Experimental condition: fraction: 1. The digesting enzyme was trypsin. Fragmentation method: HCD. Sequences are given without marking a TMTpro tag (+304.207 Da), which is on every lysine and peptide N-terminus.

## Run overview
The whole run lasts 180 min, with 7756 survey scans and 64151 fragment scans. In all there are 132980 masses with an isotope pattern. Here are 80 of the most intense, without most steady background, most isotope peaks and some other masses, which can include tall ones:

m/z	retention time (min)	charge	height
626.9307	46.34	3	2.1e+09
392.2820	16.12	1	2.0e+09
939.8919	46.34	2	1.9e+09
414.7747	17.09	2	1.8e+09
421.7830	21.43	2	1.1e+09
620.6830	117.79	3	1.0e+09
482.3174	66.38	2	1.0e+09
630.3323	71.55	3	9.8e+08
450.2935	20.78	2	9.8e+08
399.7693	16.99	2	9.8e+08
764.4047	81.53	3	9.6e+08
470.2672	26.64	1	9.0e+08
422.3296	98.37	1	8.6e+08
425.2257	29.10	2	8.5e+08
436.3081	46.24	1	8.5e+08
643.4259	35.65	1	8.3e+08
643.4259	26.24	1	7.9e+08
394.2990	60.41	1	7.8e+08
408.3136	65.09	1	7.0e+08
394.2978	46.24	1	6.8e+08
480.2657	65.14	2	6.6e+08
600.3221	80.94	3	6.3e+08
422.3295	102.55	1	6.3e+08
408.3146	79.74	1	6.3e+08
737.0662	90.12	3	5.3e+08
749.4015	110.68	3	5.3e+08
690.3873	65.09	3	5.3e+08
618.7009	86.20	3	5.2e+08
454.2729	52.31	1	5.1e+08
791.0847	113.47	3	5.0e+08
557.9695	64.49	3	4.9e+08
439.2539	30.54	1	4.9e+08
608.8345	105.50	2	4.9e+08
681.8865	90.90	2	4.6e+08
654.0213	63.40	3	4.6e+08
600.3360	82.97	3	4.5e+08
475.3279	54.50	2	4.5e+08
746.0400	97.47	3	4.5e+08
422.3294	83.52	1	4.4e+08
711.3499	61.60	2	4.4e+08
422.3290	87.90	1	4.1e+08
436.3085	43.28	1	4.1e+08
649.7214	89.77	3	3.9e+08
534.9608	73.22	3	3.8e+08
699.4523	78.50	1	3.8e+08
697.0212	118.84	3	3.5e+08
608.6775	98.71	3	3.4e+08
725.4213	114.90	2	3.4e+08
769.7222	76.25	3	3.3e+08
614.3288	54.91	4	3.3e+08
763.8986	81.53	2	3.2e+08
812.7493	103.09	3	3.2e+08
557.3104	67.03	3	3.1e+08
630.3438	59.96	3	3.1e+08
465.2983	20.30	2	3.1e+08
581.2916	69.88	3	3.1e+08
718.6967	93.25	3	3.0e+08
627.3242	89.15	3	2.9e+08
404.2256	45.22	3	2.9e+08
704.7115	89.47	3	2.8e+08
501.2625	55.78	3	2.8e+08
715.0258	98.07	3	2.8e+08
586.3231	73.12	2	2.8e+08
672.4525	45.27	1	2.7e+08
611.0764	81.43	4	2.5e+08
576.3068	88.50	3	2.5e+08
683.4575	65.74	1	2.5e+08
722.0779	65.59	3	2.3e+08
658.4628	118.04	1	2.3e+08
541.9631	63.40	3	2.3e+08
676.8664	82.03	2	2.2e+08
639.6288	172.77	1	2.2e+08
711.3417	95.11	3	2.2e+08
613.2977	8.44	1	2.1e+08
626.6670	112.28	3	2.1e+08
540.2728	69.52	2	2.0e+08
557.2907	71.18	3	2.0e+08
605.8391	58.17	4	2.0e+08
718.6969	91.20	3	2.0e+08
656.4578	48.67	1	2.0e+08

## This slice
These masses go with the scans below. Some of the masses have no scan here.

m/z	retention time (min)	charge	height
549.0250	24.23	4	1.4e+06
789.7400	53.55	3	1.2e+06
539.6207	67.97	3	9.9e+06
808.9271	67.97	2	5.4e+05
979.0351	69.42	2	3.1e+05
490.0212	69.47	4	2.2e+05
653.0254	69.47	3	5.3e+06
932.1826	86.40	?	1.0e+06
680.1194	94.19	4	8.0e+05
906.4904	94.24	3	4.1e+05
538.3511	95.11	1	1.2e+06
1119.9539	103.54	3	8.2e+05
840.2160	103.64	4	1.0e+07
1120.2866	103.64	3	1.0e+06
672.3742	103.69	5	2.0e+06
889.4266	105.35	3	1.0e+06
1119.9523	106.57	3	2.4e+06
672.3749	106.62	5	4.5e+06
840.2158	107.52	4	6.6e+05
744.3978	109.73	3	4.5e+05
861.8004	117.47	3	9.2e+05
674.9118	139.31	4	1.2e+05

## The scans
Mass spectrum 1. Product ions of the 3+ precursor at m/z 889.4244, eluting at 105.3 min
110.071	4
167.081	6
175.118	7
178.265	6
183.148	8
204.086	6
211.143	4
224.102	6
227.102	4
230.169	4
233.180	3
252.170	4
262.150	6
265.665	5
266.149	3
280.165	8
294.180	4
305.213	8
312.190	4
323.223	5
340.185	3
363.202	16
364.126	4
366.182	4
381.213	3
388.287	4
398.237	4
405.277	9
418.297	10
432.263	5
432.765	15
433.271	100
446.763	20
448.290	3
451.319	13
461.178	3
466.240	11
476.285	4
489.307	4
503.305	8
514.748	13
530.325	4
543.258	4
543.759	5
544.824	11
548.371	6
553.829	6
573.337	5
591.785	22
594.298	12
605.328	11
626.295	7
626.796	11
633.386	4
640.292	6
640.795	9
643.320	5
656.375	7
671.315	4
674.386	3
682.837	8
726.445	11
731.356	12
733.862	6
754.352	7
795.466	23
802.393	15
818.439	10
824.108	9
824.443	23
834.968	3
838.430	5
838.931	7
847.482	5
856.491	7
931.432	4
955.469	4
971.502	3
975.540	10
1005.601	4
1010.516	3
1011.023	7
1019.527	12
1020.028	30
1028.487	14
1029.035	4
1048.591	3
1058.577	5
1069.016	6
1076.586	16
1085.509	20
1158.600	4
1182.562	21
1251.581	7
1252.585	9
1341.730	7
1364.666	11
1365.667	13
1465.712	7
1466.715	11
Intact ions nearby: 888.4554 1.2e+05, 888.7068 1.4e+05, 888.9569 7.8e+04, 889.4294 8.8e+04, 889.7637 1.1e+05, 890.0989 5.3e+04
What each peak is:
y1 +R: 175.118
y2 +S: 262.150
y4 +GF: 466.240
y5 +Q: 594.298
y6 +H: 731.356
y6 2+: 366.182
y7 +A: 802.393
y8 +E: 931.432
y9 +P: 1028.487
y9 2+: 514.748
y10 +G: 1085.509
y10 2+: 543.258
y11 +P: 1182.562
y11 2+: 591.785
b1 +Q: 433.271
b2 +P: 530.325
b4 +PV: 726.445
y12-H3PO4: 1251.581
y12-H3PO4 2+: 626.295
y13-H3PO4: 1364.666
y13-H3PO4 2+: 682.837
y14-H3PO4: 1465.712
y16-H3PO4 2+: 838.430
b5-H3PO4: 795.466
b7-H3PO4: 1005.601
a1: 405.277
internal PL-CO: 183.148
internal PL: 211.143
internal PE: 227.102
internal PPV: 294.180
internal PLT: 312.190
internal PVS(ph): 364.126
internal PPVS(ph): 461.178
internal PPVS(ph)PL: 671.315
immonium H: 110.071
intact tag: 305.213
y10 2+ M+1: 543.759
y12-H3PO4 2+ M+1: 626.796
y16-H3PO4 2+ M+1: 838.931
y12-H3PO4 M+1: 1252.585
y13-H3PO4 M+1: 1365.667
y14-H3PO4 M+1: 1466.715
Putative peptide: QPPVS(ph)PLTLS(ph)PGPEAHQGFSR (prob. 0.99)

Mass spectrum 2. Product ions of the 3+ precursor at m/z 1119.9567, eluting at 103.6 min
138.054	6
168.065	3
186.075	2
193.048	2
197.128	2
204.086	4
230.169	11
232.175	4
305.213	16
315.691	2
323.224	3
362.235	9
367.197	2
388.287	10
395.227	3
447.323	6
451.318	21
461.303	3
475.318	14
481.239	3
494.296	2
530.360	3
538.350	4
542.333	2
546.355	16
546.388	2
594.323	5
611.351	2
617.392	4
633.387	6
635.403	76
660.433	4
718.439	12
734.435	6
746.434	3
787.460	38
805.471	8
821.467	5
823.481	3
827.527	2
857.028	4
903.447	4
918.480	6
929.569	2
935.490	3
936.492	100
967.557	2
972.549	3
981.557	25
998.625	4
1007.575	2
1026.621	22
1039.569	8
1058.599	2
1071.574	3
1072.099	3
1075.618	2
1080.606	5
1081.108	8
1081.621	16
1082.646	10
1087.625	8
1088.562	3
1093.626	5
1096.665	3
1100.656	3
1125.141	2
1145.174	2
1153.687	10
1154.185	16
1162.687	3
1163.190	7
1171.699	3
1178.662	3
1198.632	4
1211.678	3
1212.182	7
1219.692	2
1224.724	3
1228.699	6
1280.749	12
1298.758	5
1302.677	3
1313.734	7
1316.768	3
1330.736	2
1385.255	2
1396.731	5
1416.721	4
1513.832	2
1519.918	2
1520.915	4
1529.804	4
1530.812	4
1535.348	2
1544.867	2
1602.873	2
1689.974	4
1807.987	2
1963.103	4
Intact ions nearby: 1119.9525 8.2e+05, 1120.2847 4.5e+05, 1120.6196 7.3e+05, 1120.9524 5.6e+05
What each peak is:
y1 +K: 451.318
y2 +S: 538.350
y3 +P: 635.403
y5 +ST(ph): 903.447
y8 +PVV: 1198.632
y10 +PT: 1396.731
y17 2+: 1211.678
b1 +G: 362.235
b2 +I: 475.318
b3 +A: 546.355
b4 +S: 633.387
b5 +T: 734.435
b6 +S: 821.467
b7 +D: 936.492
b11: 1302.677
b12 +N: 1416.721
b13 +I: 1529.804
b14 2+ +K: 981.557
b16 2+ +PT: 1080.606
b18 2+ +PV: 1178.662
y3-H2O: 617.392
y4-H3PO4: 718.439
y5-H3PO4: 805.471
y8-H3PO4: 1100.656
y10-H3PO4: 1298.758
y17-H3PO4 2+: 1162.687
b7-H2O: 918.480
b14-H2O 2+: 972.549
b16-NH3 2+: 1072.099
b19-NH3 2+: 1219.692
a2: 447.323
internal PV: 197.128
internal PPTA: 367.197
internal PTPV: 395.227
internal PPTAN: 481.239
internal PTPVV: 494.296
internal KP: 530.360
internal IK: 546.388
internal PPTANI: 594.323
internal NIK: 660.433
internal PTANIK: 929.569
intact tag: 305.213
b16 2+ M+1: 1081.108
y17-H3PO4 2+ M+1: 1163.190
y17 2+ M+1: 1212.182
b13 M+1: 1530.812
Putative peptide: GIASTSDPPTANIKPTPVVST(ph)PSK (prob. 0.95)

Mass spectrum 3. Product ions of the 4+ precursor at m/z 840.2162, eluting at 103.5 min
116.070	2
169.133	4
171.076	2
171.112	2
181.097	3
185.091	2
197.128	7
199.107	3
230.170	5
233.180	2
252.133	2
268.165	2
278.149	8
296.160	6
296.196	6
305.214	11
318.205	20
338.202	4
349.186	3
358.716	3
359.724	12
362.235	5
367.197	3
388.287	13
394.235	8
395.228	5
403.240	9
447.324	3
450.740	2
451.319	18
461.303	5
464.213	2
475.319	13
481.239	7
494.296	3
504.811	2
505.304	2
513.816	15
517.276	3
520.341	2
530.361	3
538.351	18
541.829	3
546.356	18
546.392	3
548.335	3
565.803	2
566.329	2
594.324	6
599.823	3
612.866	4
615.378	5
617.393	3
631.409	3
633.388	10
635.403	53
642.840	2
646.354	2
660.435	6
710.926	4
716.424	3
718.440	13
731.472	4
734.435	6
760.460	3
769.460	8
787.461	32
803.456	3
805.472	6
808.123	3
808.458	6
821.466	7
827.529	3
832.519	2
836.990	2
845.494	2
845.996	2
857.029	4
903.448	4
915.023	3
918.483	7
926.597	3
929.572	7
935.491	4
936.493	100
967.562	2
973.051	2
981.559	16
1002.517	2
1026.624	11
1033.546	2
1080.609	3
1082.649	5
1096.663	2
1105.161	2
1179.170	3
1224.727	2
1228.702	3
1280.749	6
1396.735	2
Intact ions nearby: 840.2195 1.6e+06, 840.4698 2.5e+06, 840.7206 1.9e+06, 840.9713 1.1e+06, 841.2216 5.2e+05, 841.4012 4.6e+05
Same neutral mass as scan 2, at another charge and at about the same time. Recurring here: scan 2's b7, b14 2+, b16 2+, y1, y2, y3, y5 and y10.
What each peak is:
y1 +K: 451.319
y2 +S: 538.351
y3 +P: 635.403
y3 2+: 318.205
y5 +ST(ph): 903.448
y6 +V: 1002.517
y8 2+ +PV: 599.823
y10 +PT: 1396.735
y11 2+ +K: 915.023
y17 3+: 808.123
b1 +G: 362.235
b2 +I: 475.319
b3 +A: 546.356
b4 +S: 633.388
b5 +T: 734.435
b6 +S: 821.466
b7 +D: 936.493
b8 +P: 1033.546
b14 2+: 981.559
b16 2+ +PT: 1080.609
y2-H2O: 520.341
y3-H2O: 617.393
y4-H3PO4: 718.440
y4-H3PO4 2+: 359.724
y5-H3PO4: 805.472
y5-H3PO4 2+: 403.240
b4-H2O: 615.378
b5-H2O: 716.424
b6-H2O: 803.456
b7-H2O: 918.483
b14-NH3 2+: 973.051
a2: 447.324
internal PV-CO: 169.133
internal PT-CO: 171.112
internal PT-H2O: 181.097
internal PS: 185.091
internal PV: 197.128
internal PT: 199.107
internal PPT-H2O: 278.149
internal PPT: 296.160
internal PVV: 296.196
internal PPTA: 367.197
internal PTPV: 395.228
internal PPTAN: 481.239
internal PTPVV: 494.296
internal KP: 530.361
internal IK: 546.392
internal PPTANI: 594.324
internal KPT: 631.409
internal NIK: 660.435
internal ANIK: 731.472
internal PTANIK: 929.572
intact tag: 305.214
y17 3+ M+1: 808.458
Putative peptide: GIASTSDPPTANIKPTPVVST(ph)PSK (prob. 0.99)

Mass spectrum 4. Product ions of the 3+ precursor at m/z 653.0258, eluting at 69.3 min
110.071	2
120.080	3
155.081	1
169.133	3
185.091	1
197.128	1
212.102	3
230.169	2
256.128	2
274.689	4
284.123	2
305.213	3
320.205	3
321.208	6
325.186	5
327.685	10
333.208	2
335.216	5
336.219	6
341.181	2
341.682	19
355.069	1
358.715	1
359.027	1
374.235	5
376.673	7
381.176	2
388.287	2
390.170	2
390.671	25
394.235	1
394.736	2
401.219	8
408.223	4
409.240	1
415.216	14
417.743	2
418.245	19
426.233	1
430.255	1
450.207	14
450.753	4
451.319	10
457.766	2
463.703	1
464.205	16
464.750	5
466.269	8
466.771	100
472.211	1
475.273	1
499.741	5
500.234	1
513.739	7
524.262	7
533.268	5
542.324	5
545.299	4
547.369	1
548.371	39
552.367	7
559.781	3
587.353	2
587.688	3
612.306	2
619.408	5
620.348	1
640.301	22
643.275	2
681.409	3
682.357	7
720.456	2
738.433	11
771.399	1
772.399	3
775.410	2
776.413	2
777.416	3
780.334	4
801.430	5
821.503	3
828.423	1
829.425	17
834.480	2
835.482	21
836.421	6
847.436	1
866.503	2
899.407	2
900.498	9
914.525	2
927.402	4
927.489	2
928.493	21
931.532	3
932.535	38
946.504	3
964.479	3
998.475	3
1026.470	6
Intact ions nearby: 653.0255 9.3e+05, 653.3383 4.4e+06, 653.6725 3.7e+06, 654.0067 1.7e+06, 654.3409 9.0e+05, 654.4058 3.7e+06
What each peak is:
y1 +K: 451.319
y2 +P: 548.371
y2 2+: 274.689
y3 +A: 619.408
y4 +T: 720.456
y5 +T: 821.503
b1 +S(ph): 472.211
b3 +PA: 640.301
b5 +PV: 836.421
b6 +Q: 964.479
b3-H3PO4: 542.324
b6-H3PO4: 866.503
a3: 612.306
intact tag: 305.213
Putative peptide: S(ph)PAPVQTATTAPK (prob. 0.99)

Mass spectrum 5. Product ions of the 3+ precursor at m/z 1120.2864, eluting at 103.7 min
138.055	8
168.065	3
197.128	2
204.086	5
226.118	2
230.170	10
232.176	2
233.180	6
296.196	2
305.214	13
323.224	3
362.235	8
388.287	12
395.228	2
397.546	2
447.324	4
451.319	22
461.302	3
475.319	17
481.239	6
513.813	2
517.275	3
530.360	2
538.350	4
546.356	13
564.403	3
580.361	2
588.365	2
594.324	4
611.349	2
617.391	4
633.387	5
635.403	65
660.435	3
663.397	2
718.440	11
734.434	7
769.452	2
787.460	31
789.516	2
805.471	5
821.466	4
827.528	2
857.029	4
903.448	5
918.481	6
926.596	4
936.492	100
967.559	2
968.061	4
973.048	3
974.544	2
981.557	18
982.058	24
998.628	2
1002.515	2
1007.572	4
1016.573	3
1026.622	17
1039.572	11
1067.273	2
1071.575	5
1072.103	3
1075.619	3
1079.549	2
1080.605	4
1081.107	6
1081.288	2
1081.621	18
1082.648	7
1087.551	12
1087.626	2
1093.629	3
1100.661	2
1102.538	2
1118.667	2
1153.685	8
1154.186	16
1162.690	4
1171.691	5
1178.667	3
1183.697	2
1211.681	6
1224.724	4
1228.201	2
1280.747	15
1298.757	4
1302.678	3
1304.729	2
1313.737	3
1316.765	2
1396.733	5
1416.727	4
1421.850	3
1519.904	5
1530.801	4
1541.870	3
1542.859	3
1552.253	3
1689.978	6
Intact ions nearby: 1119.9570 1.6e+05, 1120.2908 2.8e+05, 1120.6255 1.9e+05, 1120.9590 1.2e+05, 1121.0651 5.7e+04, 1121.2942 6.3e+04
What each peak is:
y1 +K: 451.319
y2 +S: 538.350
y3 +P: 635.403
y5 +ST(ph): 903.448
y6 +V: 1002.515
y10: 1396.733
y17 2+: 1211.681
b1 +G: 362.235
b2 +I: 475.319
b3 +A: 546.356
b4 +S: 633.387
b5 +T: 734.434
b6 +S: 821.466
b7 +D: 936.492
b11: 1302.678
b12 +N: 1416.727
b14 2+ +IK: 981.557
b16 2+ +PT: 1080.605
b18 2+ +PV: 1178.667
b19 2+ +V: 1228.201
y3-H2O: 617.391
y4-H3PO4: 718.440
y5-H3PO4: 805.471
y8-H3PO4: 1100.661
y10-H3PO4: 1298.757
y17-H3PO4 2+: 1162.690
b7-H2O: 918.481
b14-NH3 2+: 973.048
b16-NH3 2+: 1072.103
a2: 447.324
internal PV: 197.128
internal PVV: 296.196
internal PTPV: 395.228
internal PPTAN: 481.239
internal KP: 530.360
internal PPTANI: 594.324
internal NIK: 660.435
intact tag: 305.214
b14 2+ M+1: 982.058
b16 2+ M+1: 1081.107
Putative peptide: GIASTSDPPTANIKPTPVVST(ph)PSK selected as M+1 (prob. 0.95); or GIASTSDPPTANIKPTPVVS(ph)TPSK selected as M+1 (prob. 0.05)

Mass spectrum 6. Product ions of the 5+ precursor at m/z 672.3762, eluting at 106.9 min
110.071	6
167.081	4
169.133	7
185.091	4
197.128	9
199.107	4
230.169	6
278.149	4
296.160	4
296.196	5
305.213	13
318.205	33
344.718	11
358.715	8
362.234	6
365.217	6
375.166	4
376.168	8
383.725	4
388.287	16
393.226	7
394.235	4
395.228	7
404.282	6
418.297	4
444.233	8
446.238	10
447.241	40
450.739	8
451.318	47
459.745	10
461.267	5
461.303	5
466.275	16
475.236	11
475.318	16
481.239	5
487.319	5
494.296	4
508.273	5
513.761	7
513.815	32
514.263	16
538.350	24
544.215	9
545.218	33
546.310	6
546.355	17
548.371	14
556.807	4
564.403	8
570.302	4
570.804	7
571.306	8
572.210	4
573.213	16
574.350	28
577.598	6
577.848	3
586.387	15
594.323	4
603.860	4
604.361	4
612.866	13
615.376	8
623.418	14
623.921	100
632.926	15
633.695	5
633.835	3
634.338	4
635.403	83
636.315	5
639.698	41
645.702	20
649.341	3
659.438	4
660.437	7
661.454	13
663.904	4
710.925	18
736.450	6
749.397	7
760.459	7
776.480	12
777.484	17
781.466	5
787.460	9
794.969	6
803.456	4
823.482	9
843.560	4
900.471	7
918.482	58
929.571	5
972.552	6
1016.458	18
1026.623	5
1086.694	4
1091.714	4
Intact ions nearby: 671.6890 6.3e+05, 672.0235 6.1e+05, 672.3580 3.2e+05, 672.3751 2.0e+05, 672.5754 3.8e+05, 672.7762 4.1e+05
Same neutral mass as scan 2, in a different charge state, but 3 min later. A modification may sit on another residue here, which would move the fragments between the two sites. The peaks in common include scan 2's b1, b2, b3, y1, y2 and y3.
What each peak is:
y1 +K: 451.318
y2 +S: 538.350
y3 +P: 635.403
y3 2+: 318.205
y4 +T: 736.450
y5 +S: 823.482
y17 3+: 781.466
b1 +G: 362.234
b2 +I: 475.318
b3 +A: 546.355
b7: 1016.458
b4-H3PO4: 615.376
b6-H3PO4: 803.456
b7-H3PO4: 918.482
b14-H3PO4 2+: 972.552
internal PPT-H2O: 278.149
internal PPT: 296.160
internal PVV: 296.196
internal PTPV: 395.228
internal PPTAN: 481.239
internal PTPVV: 494.296
internal PPTANI: 594.323
internal NIK: 660.437
internal PTANIK: 929.571
intact tag: 305.213
Putative peptide: GIAS(ph)TSDPPTANIKPTPVVSTPSK (prob. 0.80); or GIAST(ph)SDPPTANIKPTPVVSTPSK (prob. 0.10)

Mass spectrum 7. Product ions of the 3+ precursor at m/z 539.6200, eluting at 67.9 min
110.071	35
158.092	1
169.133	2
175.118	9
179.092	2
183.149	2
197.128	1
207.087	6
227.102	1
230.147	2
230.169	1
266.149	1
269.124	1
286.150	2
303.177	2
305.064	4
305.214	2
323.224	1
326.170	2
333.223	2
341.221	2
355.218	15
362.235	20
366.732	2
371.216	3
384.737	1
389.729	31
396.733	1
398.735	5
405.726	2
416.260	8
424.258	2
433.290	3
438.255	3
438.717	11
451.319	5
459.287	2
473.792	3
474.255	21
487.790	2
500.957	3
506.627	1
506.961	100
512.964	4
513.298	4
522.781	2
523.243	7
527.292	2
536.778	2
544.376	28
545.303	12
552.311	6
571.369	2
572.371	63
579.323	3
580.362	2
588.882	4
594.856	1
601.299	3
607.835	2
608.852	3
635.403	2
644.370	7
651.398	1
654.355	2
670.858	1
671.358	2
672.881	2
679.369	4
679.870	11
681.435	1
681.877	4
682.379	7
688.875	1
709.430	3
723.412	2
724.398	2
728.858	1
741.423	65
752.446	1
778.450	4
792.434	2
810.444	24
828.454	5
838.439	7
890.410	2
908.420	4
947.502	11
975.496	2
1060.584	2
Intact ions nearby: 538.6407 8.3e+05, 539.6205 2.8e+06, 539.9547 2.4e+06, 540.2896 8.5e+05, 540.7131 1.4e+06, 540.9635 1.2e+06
What each peak is:
y1 +R: 175.118
y2 +Q: 303.177
y3 +L: 416.260
y4 +E: 545.303
y5 +V: 644.370
y6 +P: 741.423
y6 2+: 371.216
y7 +S(ph): 908.420
y8 2+ +H: 523.243
b1 +G: 362.235
b2 +P: 459.287
b3 +I: 572.371
b4 +H: 709.430
b4 2+: 355.218
b5 2+ +S(ph): 438.717
b7 2+ +PV: 536.778
b8 2+ +E: 601.299
y1-NH3: 158.092
y2-NH3: 286.150
y4-H2O: 527.292
y6-H2O: 723.412
y6-NH3: 724.398
y7-H3PO4: 810.444
y7-H2O: 890.410
y7-H3PO4 2+: 405.726
y8-H3PO4: 947.502
y8-H3PO4 2+: 474.255
y9-H3PO4: 1060.584
y10-H3PO4 2+: 579.323
b5-H3PO4: 778.450
b5-H3PO4 2+: 389.729
b6-H3PO4 2+: 438.255
b7-H3PO4 2+: 487.790
b8-H3PO4 2+: 552.311
b9-H3PO4 2+: 608.852
b10-H3PO4 2+: 672.881
a3: 544.376
a4: 681.435
precursor-H3PO4 3+: 506.961
internal PV-CO: 169.133
internal PV: 197.128
internal HS(ph): 305.064
internal PVE: 326.170
immonium H: 110.071
intact tag: 305.214
Putative peptide: GPIHS(ph)PVELQR (prob. 0.99)

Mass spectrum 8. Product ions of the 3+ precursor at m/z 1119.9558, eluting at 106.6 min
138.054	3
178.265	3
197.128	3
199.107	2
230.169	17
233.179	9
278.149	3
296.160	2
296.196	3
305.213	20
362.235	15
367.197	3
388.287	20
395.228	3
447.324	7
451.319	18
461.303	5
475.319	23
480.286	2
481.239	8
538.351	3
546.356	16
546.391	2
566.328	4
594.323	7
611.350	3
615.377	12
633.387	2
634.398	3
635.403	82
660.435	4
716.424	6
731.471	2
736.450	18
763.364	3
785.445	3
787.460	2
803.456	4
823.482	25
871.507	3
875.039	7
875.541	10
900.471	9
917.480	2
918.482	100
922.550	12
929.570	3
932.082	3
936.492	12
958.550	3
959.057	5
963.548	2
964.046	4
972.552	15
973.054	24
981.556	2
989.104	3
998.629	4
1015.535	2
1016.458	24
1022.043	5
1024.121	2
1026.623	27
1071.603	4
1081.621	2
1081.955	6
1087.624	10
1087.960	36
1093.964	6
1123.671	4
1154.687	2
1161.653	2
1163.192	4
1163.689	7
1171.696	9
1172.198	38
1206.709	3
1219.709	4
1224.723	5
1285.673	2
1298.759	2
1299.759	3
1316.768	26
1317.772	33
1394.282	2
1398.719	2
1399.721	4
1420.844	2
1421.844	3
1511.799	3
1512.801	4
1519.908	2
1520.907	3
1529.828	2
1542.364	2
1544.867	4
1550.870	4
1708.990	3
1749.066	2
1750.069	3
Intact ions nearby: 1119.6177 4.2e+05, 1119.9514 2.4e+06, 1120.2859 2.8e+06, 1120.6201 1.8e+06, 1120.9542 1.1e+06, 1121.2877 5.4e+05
Same precursor as scan 2, but 3 min later. A modification may sit on another residue here, which would move the fragments between the two sites. The peaks in common include that scan's b1, b2, b3, b4, y1, y2 and y3.
What each peak is:
y1 +K: 451.319
y2 +S: 538.351
y3 +P: 635.403
y4 +T: 736.450
y5 +S: 823.482
y6 +V: 922.550
y9 +TPV: 1219.709
y10 +P: 1316.768
y11 +K: 1749.066
y11 2+: 875.039
y14 2+ +ANI: 1024.121
y17 2+ +PPT: 1171.696
b1 +G: 362.235
b2 +I: 475.319
b3 +A: 546.356
b4 +S: 633.387
b7 +TS(ph)D: 1016.458
y10-H2O: 1298.759
y17-NH3 2+: 1163.192
b4-H2O: 615.377
b5-H2O: 716.424
b6-H3PO4: 803.456
b7-H3PO4: 918.482
b8-H3PO4: 1015.535
b12-H3PO4: 1398.719
b13-H3PO4: 1511.799
b14-H3PO4 2+: 972.552
b16-H3PO4 2+: 1071.603
a2: 447.324
internal PV: 197.128
internal PT: 199.107
internal PPT-H2O: 278.149
internal PPT: 296.160
internal PVV: 296.196
internal PPTA: 367.197
internal PTPV: 395.228
internal PPTAN: 481.239
internal IK: 546.391
internal PPTANI: 594.323
internal NIK: 660.435
internal ANIK: 731.471
internal PTANIK: 929.570
intact tag: 305.213
y11 2+ M+1: 875.541
b14-H3PO4 2+ M+1: 973.054
y17-NH3 2+ M+1: 1163.689
y10-H2O M+1: 1299.759
y10 M+1: 1317.772
b12-H3PO4 M+1: 1399.721
b13-H3PO4 M+1: 1512.801
y11 M+1: 1750.069
Putative peptide: GIASTS(ph)DPPTANIKPTPVVSTPSK (prob. 0.50); or GIAST(ph)SDPPTANIKPTPVVSTPSK (prob. 0.40); or GIAS(ph)TSDPPTANIKPTPVVSTPSK (prob. 0.05)

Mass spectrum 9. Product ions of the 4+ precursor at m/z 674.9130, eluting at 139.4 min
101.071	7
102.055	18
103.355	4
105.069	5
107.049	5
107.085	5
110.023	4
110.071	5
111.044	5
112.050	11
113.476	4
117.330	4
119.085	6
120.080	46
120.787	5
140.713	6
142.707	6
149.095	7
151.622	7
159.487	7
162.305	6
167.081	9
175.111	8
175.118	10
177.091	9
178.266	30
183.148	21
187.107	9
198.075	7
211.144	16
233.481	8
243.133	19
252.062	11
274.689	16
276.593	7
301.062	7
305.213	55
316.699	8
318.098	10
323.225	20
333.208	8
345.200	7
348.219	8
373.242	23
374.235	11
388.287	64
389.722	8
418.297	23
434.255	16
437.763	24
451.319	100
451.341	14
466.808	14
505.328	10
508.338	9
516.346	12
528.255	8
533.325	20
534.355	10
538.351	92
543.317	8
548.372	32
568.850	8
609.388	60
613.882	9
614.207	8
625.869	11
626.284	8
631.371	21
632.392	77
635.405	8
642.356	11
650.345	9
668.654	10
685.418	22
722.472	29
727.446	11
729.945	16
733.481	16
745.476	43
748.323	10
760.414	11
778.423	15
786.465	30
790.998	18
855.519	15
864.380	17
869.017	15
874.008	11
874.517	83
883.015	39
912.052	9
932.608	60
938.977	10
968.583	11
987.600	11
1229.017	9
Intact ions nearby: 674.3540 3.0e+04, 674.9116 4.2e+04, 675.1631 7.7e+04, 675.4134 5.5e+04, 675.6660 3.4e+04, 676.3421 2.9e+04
What each peak is:
y1 +K: 451.319
y2 +S: 538.351
y3 +A: 609.388
y4 +L: 722.472
y6 +PL: 932.608
y6 2+: 466.808
y8 2+ +TK: 733.481
y9 2+ +D: 790.998
y10 2+ +E: 855.519
y11 2+ +I: 912.052
b1 +E: 434.255
b2 +V: 533.325
b3 +V: 632.392
b4 +I: 745.476
b5 +E: 874.517
b6 +I: 987.600
b10 2+: 883.015
b10-H2O 2+: 874.008
a2: 505.328
internal PL-CO: 183.148
internal PL: 211.144
internal IE: 243.133
internal TK-H2O: 516.346
internal TK: 534.355
internal EDTK: 778.423
immonium E: 102.055
intact tag: 305.213
Putative peptide: EVVIEIEDTKPLLASK (prob. 0.99)

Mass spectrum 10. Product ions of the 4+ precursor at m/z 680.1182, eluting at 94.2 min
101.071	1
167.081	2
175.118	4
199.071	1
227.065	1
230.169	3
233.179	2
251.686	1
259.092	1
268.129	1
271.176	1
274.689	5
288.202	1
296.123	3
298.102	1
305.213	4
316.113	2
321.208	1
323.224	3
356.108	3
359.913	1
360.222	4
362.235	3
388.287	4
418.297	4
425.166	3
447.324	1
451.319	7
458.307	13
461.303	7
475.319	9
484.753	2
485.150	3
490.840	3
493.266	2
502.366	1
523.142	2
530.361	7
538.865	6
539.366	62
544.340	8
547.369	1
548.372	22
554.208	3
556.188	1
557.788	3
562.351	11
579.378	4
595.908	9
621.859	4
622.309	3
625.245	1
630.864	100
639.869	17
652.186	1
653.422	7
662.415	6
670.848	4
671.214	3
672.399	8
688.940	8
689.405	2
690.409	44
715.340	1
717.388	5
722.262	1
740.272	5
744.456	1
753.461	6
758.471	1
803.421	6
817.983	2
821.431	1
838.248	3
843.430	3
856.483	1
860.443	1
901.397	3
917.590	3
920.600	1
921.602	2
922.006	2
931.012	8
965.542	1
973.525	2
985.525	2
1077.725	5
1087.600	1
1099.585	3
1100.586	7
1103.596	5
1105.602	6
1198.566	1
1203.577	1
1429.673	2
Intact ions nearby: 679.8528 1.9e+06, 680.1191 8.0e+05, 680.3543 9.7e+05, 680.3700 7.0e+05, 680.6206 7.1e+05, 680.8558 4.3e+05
What each peak is:
y1 +K: 451.319
y2 +P: 548.372
y2 2+: 274.689
y3 2+ +K: 490.840
y4 +P: 1077.725
y4 2+: 539.366
y4 3+: 359.913
y5 2+ +I: 595.908
y6 2+ +D: 653.422
y7 2+ +A: 688.940
y8 2+ +E: 753.461
y9 2+ +E: 817.983
b1 +G: 362.235
b2 +L: 475.319
b3 +S: 562.351
b4 +Q: 690.409
y2-H2O: 530.361
y8-H2O 2+: 744.456
y12-H3PO4 2+: 965.542
b3-H2O: 544.340
b4-H2O: 672.399
b6-H3PO4: 856.483
b7-H3PO4: 985.525
b11-H3PO4: 1429.673
a2: 447.324
a4: 662.415
internal EE: 259.092
internal EAD-H2O: 298.102
internal EAD: 316.113
internal PS(ph)EE: 523.142
internal PS(ph)EEE: 652.186
internal DIPK: 758.471
immonium Q: 101.071
intact tag: 305.213
Putative peptide: GLSQPS(ph)EEEADIPKPK (prob. 0.99)

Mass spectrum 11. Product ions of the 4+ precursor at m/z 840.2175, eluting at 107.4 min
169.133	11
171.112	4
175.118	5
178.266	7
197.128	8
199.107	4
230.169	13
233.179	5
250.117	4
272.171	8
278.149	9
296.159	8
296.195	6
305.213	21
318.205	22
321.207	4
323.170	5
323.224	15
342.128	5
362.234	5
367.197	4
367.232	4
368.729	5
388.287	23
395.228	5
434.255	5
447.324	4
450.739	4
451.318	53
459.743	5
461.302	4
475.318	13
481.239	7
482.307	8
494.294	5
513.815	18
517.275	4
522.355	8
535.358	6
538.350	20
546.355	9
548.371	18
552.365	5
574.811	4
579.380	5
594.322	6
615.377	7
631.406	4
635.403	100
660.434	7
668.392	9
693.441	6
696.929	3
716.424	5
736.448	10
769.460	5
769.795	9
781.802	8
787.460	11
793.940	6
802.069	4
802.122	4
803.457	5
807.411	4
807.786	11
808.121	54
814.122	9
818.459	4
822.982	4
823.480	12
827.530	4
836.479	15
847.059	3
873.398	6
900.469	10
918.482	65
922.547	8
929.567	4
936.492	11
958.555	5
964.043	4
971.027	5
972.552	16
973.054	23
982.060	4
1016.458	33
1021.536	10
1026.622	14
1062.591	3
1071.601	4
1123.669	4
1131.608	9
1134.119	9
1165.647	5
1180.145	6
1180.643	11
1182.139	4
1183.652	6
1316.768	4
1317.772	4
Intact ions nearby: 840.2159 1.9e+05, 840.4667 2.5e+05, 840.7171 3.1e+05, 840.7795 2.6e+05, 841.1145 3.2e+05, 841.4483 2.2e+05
The same precursor as scan 3, but 4 min later. A modification may sit on another residue here, which would move the fragments between the two sites. Shared peaks include scan 3's b1, b2, b3, y1, y2, y3 and y3 2+.
What each peak is:
y1 +K: 451.318
y2 +S: 538.350
y3 +P: 635.403
y3 2+: 318.205
y4 +T: 736.448
y4 2+: 368.729
y5 +S: 823.480
y6 +V: 922.547
y10: 1316.768
b1 +G: 362.234
b2 +I: 475.318
b3 +A: 546.355
b7: 1016.458
b14 2+: 1021.536
b4-H3PO4: 615.377
b5-H3PO4: 716.424
b6-H3PO4: 803.457
b7-H3PO4: 918.482
b14-H3PO4 2+: 972.552
b16-H3PO4 2+: 1071.601
a2: 447.324
internal PPT-H2O: 278.149
internal PPT: 296.159
internal PVV: 296.195
internal PPTA: 367.197
internal PTPV: 395.228
internal PPTAN: 481.239
internal PTPVV: 494.294
internal PPTANI: 594.322
internal KPT: 631.406
internal NIK: 660.434
internal PTANIK: 929.567
intact tag: 305.213
b14-H3PO4 2+ M+1: 973.054
y10 M+1: 1317.772
Putative peptide: GIAS(ph)TSDPPTANIKPTPVVSTPSK (prob. 0.65); or GIASTS(ph)DPPTANIKPTPVVSTPSK (prob. 0.20); or GIAST(ph)SDPPTANIKPTPVVSTPSK (prob. 0.15)

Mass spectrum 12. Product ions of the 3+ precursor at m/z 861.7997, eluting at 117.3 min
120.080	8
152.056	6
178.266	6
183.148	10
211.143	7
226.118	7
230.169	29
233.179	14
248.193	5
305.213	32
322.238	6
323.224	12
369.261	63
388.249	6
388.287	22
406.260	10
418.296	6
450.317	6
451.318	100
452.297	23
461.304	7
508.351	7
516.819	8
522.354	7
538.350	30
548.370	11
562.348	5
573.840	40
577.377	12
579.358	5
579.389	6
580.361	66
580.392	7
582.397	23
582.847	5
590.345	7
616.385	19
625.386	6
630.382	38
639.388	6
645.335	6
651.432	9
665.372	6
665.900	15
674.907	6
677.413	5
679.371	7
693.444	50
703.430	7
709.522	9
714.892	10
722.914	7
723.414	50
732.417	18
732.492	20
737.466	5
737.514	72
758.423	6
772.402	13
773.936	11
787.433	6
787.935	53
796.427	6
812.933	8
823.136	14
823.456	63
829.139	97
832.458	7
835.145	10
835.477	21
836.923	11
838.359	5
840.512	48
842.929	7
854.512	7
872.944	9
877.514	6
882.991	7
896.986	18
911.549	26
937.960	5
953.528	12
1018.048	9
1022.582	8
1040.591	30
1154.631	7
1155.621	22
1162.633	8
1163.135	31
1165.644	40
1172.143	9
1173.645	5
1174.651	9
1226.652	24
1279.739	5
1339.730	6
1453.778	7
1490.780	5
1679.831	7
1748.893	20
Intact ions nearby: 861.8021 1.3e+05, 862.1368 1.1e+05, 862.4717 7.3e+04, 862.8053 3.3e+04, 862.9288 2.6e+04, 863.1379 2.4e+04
What each peak is:
y1 +K: 451.318
y2 +E: 580.361
y3 +L: 693.444
y4 +F: 840.512
y5 +A: 911.549
y6 +E: 1040.591
y7 +D: 1155.621
y8 +A: 1226.652
y9 +L: 1339.730
y10 +N: 1453.778
b1 +K: 737.514
b1 2+: 369.261
b6 2+: 679.371
b7 2+ +A: 714.892
b8 2+ +D: 772.402
b9 2+ +E: 836.923
y2-H2O: 562.348
y6-H2O: 1022.582
y13-H3PO4: 1748.893
b3-H3PO4 2+: 452.297
b4-H3PO4 2+: 516.819
b5-H3PO4 2+: 573.840
b6-H3PO4 2+: 630.382
b7-H3PO4 2+: 665.900
b8-H3PO4 2+: 723.414
b9-H3PO4 2+: 787.935
b10-H3PO4 2+: 823.456
b11-H3PO4 2+: 896.986
b12-H3PO4 2+: 953.528
b13-H3PO4 2+: 1018.048
a1: 709.522
precursor-H3PO4 3+: 829.139
immonium F: 120.080
intact tag: 305.213
Putative peptide: KPS(ph)ENLADEAFLEK (prob. 0.95)

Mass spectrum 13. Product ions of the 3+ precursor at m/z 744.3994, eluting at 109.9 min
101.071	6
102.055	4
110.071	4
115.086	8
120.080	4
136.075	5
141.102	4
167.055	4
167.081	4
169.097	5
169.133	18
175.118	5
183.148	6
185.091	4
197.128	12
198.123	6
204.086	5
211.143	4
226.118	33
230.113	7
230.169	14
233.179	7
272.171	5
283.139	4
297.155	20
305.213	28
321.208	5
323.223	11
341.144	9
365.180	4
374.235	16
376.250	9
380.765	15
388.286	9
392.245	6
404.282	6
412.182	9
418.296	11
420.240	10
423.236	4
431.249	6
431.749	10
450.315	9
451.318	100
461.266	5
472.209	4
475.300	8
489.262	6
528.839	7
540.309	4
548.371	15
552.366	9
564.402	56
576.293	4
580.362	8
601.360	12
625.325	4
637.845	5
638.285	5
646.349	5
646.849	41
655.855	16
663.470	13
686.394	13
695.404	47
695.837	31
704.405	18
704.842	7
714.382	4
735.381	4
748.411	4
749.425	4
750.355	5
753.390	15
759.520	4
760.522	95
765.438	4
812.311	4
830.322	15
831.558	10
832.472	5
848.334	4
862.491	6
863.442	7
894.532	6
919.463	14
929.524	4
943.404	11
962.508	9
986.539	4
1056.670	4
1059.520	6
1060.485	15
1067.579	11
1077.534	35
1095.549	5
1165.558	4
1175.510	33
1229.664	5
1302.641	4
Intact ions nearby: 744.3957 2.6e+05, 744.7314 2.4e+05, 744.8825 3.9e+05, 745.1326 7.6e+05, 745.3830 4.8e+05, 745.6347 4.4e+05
What each peak is:
y1 +K: 451.318
y2 +I: 564.402
y3 +V: 663.470
y4 +P: 760.522
y4 2+: 380.765
y5 +A: 831.558
y7 +PQ: 1056.670
y7 2+: 528.839
b1 +D: 420.240
b5: 848.334
b7 +LV: 1060.485
b8 +D: 1175.510
b2-H3PO4: 489.262
b3-H3PO4: 576.293
b5-H3PO4: 750.355
b5-H2O: 830.322
b6-H3PO4: 863.442
b6-H2O: 943.404
b7-H3PO4: 962.508
b8-H3PO4: 1077.534
b10-H3PO4: 1302.641
a1: 392.245
internal PQA: 297.155
internal DPQ: 341.144
internal DPQA: 412.182
immonium Q: 101.071
intact tag: 305.213
Putative peptide: DS(ph)SSSLVDPQAPVIK (prob. 0.45); or DSS(ph)SSLVDPQAPVIK (prob. 0.40); or DSSS(ph)SLVDPQAPVIK (prob. 0.10)

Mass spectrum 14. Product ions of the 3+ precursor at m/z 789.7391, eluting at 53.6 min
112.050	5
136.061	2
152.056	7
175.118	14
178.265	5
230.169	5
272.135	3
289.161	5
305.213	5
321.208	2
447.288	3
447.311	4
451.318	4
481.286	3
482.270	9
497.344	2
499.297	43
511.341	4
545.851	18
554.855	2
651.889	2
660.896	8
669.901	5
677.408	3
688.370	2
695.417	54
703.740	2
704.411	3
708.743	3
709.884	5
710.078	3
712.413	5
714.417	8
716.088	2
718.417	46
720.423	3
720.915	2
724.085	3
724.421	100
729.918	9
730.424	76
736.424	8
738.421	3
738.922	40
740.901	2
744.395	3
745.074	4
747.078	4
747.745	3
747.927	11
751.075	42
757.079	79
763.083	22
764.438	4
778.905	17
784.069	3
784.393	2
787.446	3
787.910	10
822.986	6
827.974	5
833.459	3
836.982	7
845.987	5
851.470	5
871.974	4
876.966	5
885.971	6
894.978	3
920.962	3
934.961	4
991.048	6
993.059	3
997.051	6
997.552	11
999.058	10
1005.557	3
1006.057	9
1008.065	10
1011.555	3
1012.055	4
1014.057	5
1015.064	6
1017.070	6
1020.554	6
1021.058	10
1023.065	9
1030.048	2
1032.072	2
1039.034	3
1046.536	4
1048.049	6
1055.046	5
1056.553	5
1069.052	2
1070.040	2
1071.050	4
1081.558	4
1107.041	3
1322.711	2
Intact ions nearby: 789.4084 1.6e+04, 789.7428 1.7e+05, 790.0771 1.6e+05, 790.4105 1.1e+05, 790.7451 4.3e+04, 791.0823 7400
What each peak is:
y1 +R: 175.118
y2 +N: 289.161
y4 +PL: 499.297
y6 +PV: 695.417
b2 2+ +KR: 447.311
b3 2+ +Q: 511.341
b6 2+ +S(ph)TE: 709.884
b10 2+: 934.961
y2-NH3: 272.135
y4-H2O: 481.286
y4-NH3: 482.270
y7-H3PO4: 764.438
y8-H3PO4: 851.470
y10-H3PO4: 1081.558
b4-H3PO4 2+: 545.851
b6-H3PO4 2+: 660.896
b7-H3PO4 2+: 704.411
b7-H2O 2+: 744.395
b8-H3PO4 2+: 787.910
b10-H3PO4 2+: 885.971
b12-H3PO4 2+: 991.048
precursor-H3PO4 3+: 757.079
precursor-NH3 3+: 784.069
intact tag: 305.213
Putative peptide: KRQS(ph)TESS(ph)PVPLNR (prob. 0.95)

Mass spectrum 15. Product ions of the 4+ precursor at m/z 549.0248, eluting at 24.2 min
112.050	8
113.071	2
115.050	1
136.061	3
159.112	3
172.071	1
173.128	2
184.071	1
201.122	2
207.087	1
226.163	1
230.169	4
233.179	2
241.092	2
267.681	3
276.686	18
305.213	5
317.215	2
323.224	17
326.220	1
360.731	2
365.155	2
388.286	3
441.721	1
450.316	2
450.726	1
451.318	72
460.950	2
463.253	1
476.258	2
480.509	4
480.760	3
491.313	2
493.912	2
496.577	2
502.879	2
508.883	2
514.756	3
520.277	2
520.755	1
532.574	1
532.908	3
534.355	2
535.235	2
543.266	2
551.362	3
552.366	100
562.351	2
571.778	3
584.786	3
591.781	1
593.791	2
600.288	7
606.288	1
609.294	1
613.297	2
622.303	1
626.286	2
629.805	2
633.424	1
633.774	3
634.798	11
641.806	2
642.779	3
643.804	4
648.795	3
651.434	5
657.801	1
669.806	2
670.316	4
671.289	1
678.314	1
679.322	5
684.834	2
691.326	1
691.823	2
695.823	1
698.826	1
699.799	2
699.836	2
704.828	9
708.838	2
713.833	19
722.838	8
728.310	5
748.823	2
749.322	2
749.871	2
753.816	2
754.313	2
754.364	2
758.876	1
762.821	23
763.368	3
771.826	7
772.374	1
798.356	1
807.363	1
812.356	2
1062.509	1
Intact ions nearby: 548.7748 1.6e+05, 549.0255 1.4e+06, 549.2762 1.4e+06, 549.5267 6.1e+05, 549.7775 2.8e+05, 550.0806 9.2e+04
What each peak is:
y1 +K: 451.318
y1 2+: 226.163
y2 +T: 552.366
y2 2+: 276.686
y3 +V: 651.434
y3 2+: 326.220
b7 2+: 535.235
b9 2+ +SQ: 642.779
b10 2+ +G: 671.289
b11 2+ +G: 699.799
b12 2+ +G: 728.310
b13 2+ +S: 771.826
y2-H2O: 534.355
y2-H2O 2+: 267.681
y3-H2O: 633.424
y3-H2O 2+: 317.215
y4-H2O 2+: 360.731
b9-H3PO4 2+: 593.791
b9-H2O 2+: 633.774
b10-H3PO4 2+: 622.303
b12-H3PO4 2+: 679.322
b13-H3PO4 2+: 722.838
b13-H2O 2+: 762.821
b14-H3PO4 2+: 772.374
b14-H2O 2+: 812.356
internal GG: 115.050
internal GGG: 172.071
internal VT-CO: 173.128
internal VT: 201.122
intact tag: 305.213
Putative peptide: ASSHS(ph)SQSQGGGSVTK (prob. 0.30); or ASSHSS(ph)QSQGGGSVTK (prob. 0.20); or AS(ph)SHSSQSQGGGSVTK (prob. 0.20); or ASS(ph)HSSQSQGGGSVTK (prob. 0.20)

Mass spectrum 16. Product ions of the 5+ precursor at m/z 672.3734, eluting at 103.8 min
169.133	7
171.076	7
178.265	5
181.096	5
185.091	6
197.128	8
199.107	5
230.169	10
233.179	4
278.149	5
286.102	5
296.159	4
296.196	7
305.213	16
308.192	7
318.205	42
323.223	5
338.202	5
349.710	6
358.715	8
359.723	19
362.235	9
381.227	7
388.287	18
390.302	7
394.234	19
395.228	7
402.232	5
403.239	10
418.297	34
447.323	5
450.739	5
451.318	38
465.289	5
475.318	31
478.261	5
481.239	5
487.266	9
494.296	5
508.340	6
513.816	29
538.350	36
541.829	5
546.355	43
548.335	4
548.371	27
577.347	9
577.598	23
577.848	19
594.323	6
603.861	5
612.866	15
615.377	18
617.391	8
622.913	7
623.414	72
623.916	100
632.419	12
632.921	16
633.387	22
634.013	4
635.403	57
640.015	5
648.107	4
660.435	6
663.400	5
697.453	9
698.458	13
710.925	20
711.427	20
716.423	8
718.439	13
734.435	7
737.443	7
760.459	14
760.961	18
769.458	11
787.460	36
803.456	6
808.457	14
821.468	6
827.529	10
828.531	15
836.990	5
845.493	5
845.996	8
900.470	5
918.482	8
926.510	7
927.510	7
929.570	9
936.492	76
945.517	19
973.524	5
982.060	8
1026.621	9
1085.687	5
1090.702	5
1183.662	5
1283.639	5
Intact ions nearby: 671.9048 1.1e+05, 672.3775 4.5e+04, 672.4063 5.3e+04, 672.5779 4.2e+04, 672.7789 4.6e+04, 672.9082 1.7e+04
Same neutral mass as scan 3, in a different charge state and at about the same time. Recurring here: that scan's b4, b5, b6, b7, y1, y2, y3 and y3 2+.
What each peak is:
y1 +K: 451.318
y2 +S: 538.350
y3 +P: 635.403
y3 2+: 318.205
b1 +G: 362.235
b2 +I: 475.318
b3 +A: 546.355
b4 +S: 633.387
b5 +T: 734.435
b6 +S: 821.468
b7 +D: 936.492
y3-H2O: 617.391
y4-H3PO4: 718.439
y4-H3PO4 2+: 359.723
y5-H3PO4 2+: 403.239
b4-H2O: 615.377
b5-H2O: 716.423
b6-H2O: 803.456
b7-H2O: 918.482
a2: 447.323
internal PPT-H2O: 278.149
internal PPT: 296.159
internal PVV: 296.196
internal PTPV: 395.228
internal PPTAN: 481.239
internal PTPVV: 494.296
internal PPTANI: 594.323
internal NIK: 660.435
internal PTANIK: 929.570
intact tag: 305.213
Putative peptide: GIASTSDPPTANIKPTPVVST(ph)PSK (prob. 0.98)

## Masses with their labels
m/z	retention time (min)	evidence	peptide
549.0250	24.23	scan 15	ASSHS(ph)SQSQGGGSVTK (site uncertain)
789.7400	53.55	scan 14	KRQS(ph)TESS(ph)PVPLNR
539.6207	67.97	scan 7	GPIHS(ph)PVELQR
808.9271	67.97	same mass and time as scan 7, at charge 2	GPIHS(ph)PVELQR
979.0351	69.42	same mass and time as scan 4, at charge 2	S(ph)PAPVQTATTAPK
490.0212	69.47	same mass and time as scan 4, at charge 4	S(ph)PAPVQTATTAPK
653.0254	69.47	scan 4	S(ph)PAPVQTATTAPK
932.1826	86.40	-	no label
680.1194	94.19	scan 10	GLSQPS(ph)EEEADIPKPK
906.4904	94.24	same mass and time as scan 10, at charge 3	GLSQPS(ph)EEEADIPKPK
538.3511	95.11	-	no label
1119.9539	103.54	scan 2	GIASTSDPPTANIKPTPVVST(ph)PSK
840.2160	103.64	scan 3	GIASTSDPPTANIKPTPVVST(ph)PSK
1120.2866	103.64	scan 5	GIASTSDPPTANIKPTPVVST(ph)PSK selected as M+1 (site uncertain)
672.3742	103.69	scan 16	GIASTSDPPTANIKPTPVVST(ph)PSK
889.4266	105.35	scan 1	QPPVS(ph)PLTLS(ph)PGPEAHQGFSR
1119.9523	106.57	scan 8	GIASTS(ph)DPPTANIKPTPVVSTPSK (site uncertain)
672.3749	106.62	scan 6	GIAS(ph)TSDPPTANIKPTPVVSTPSK (site uncertain)
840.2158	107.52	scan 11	GIAS(ph)TSDPPTANIKPTPVVSTPSK (site uncertain)
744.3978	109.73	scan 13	DS(ph)SSSLVDPQAPVIK (site uncertain)
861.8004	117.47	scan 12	KPS(ph)ENLADEAFLEK
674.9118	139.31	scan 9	EVVIEIEDTKPLLASK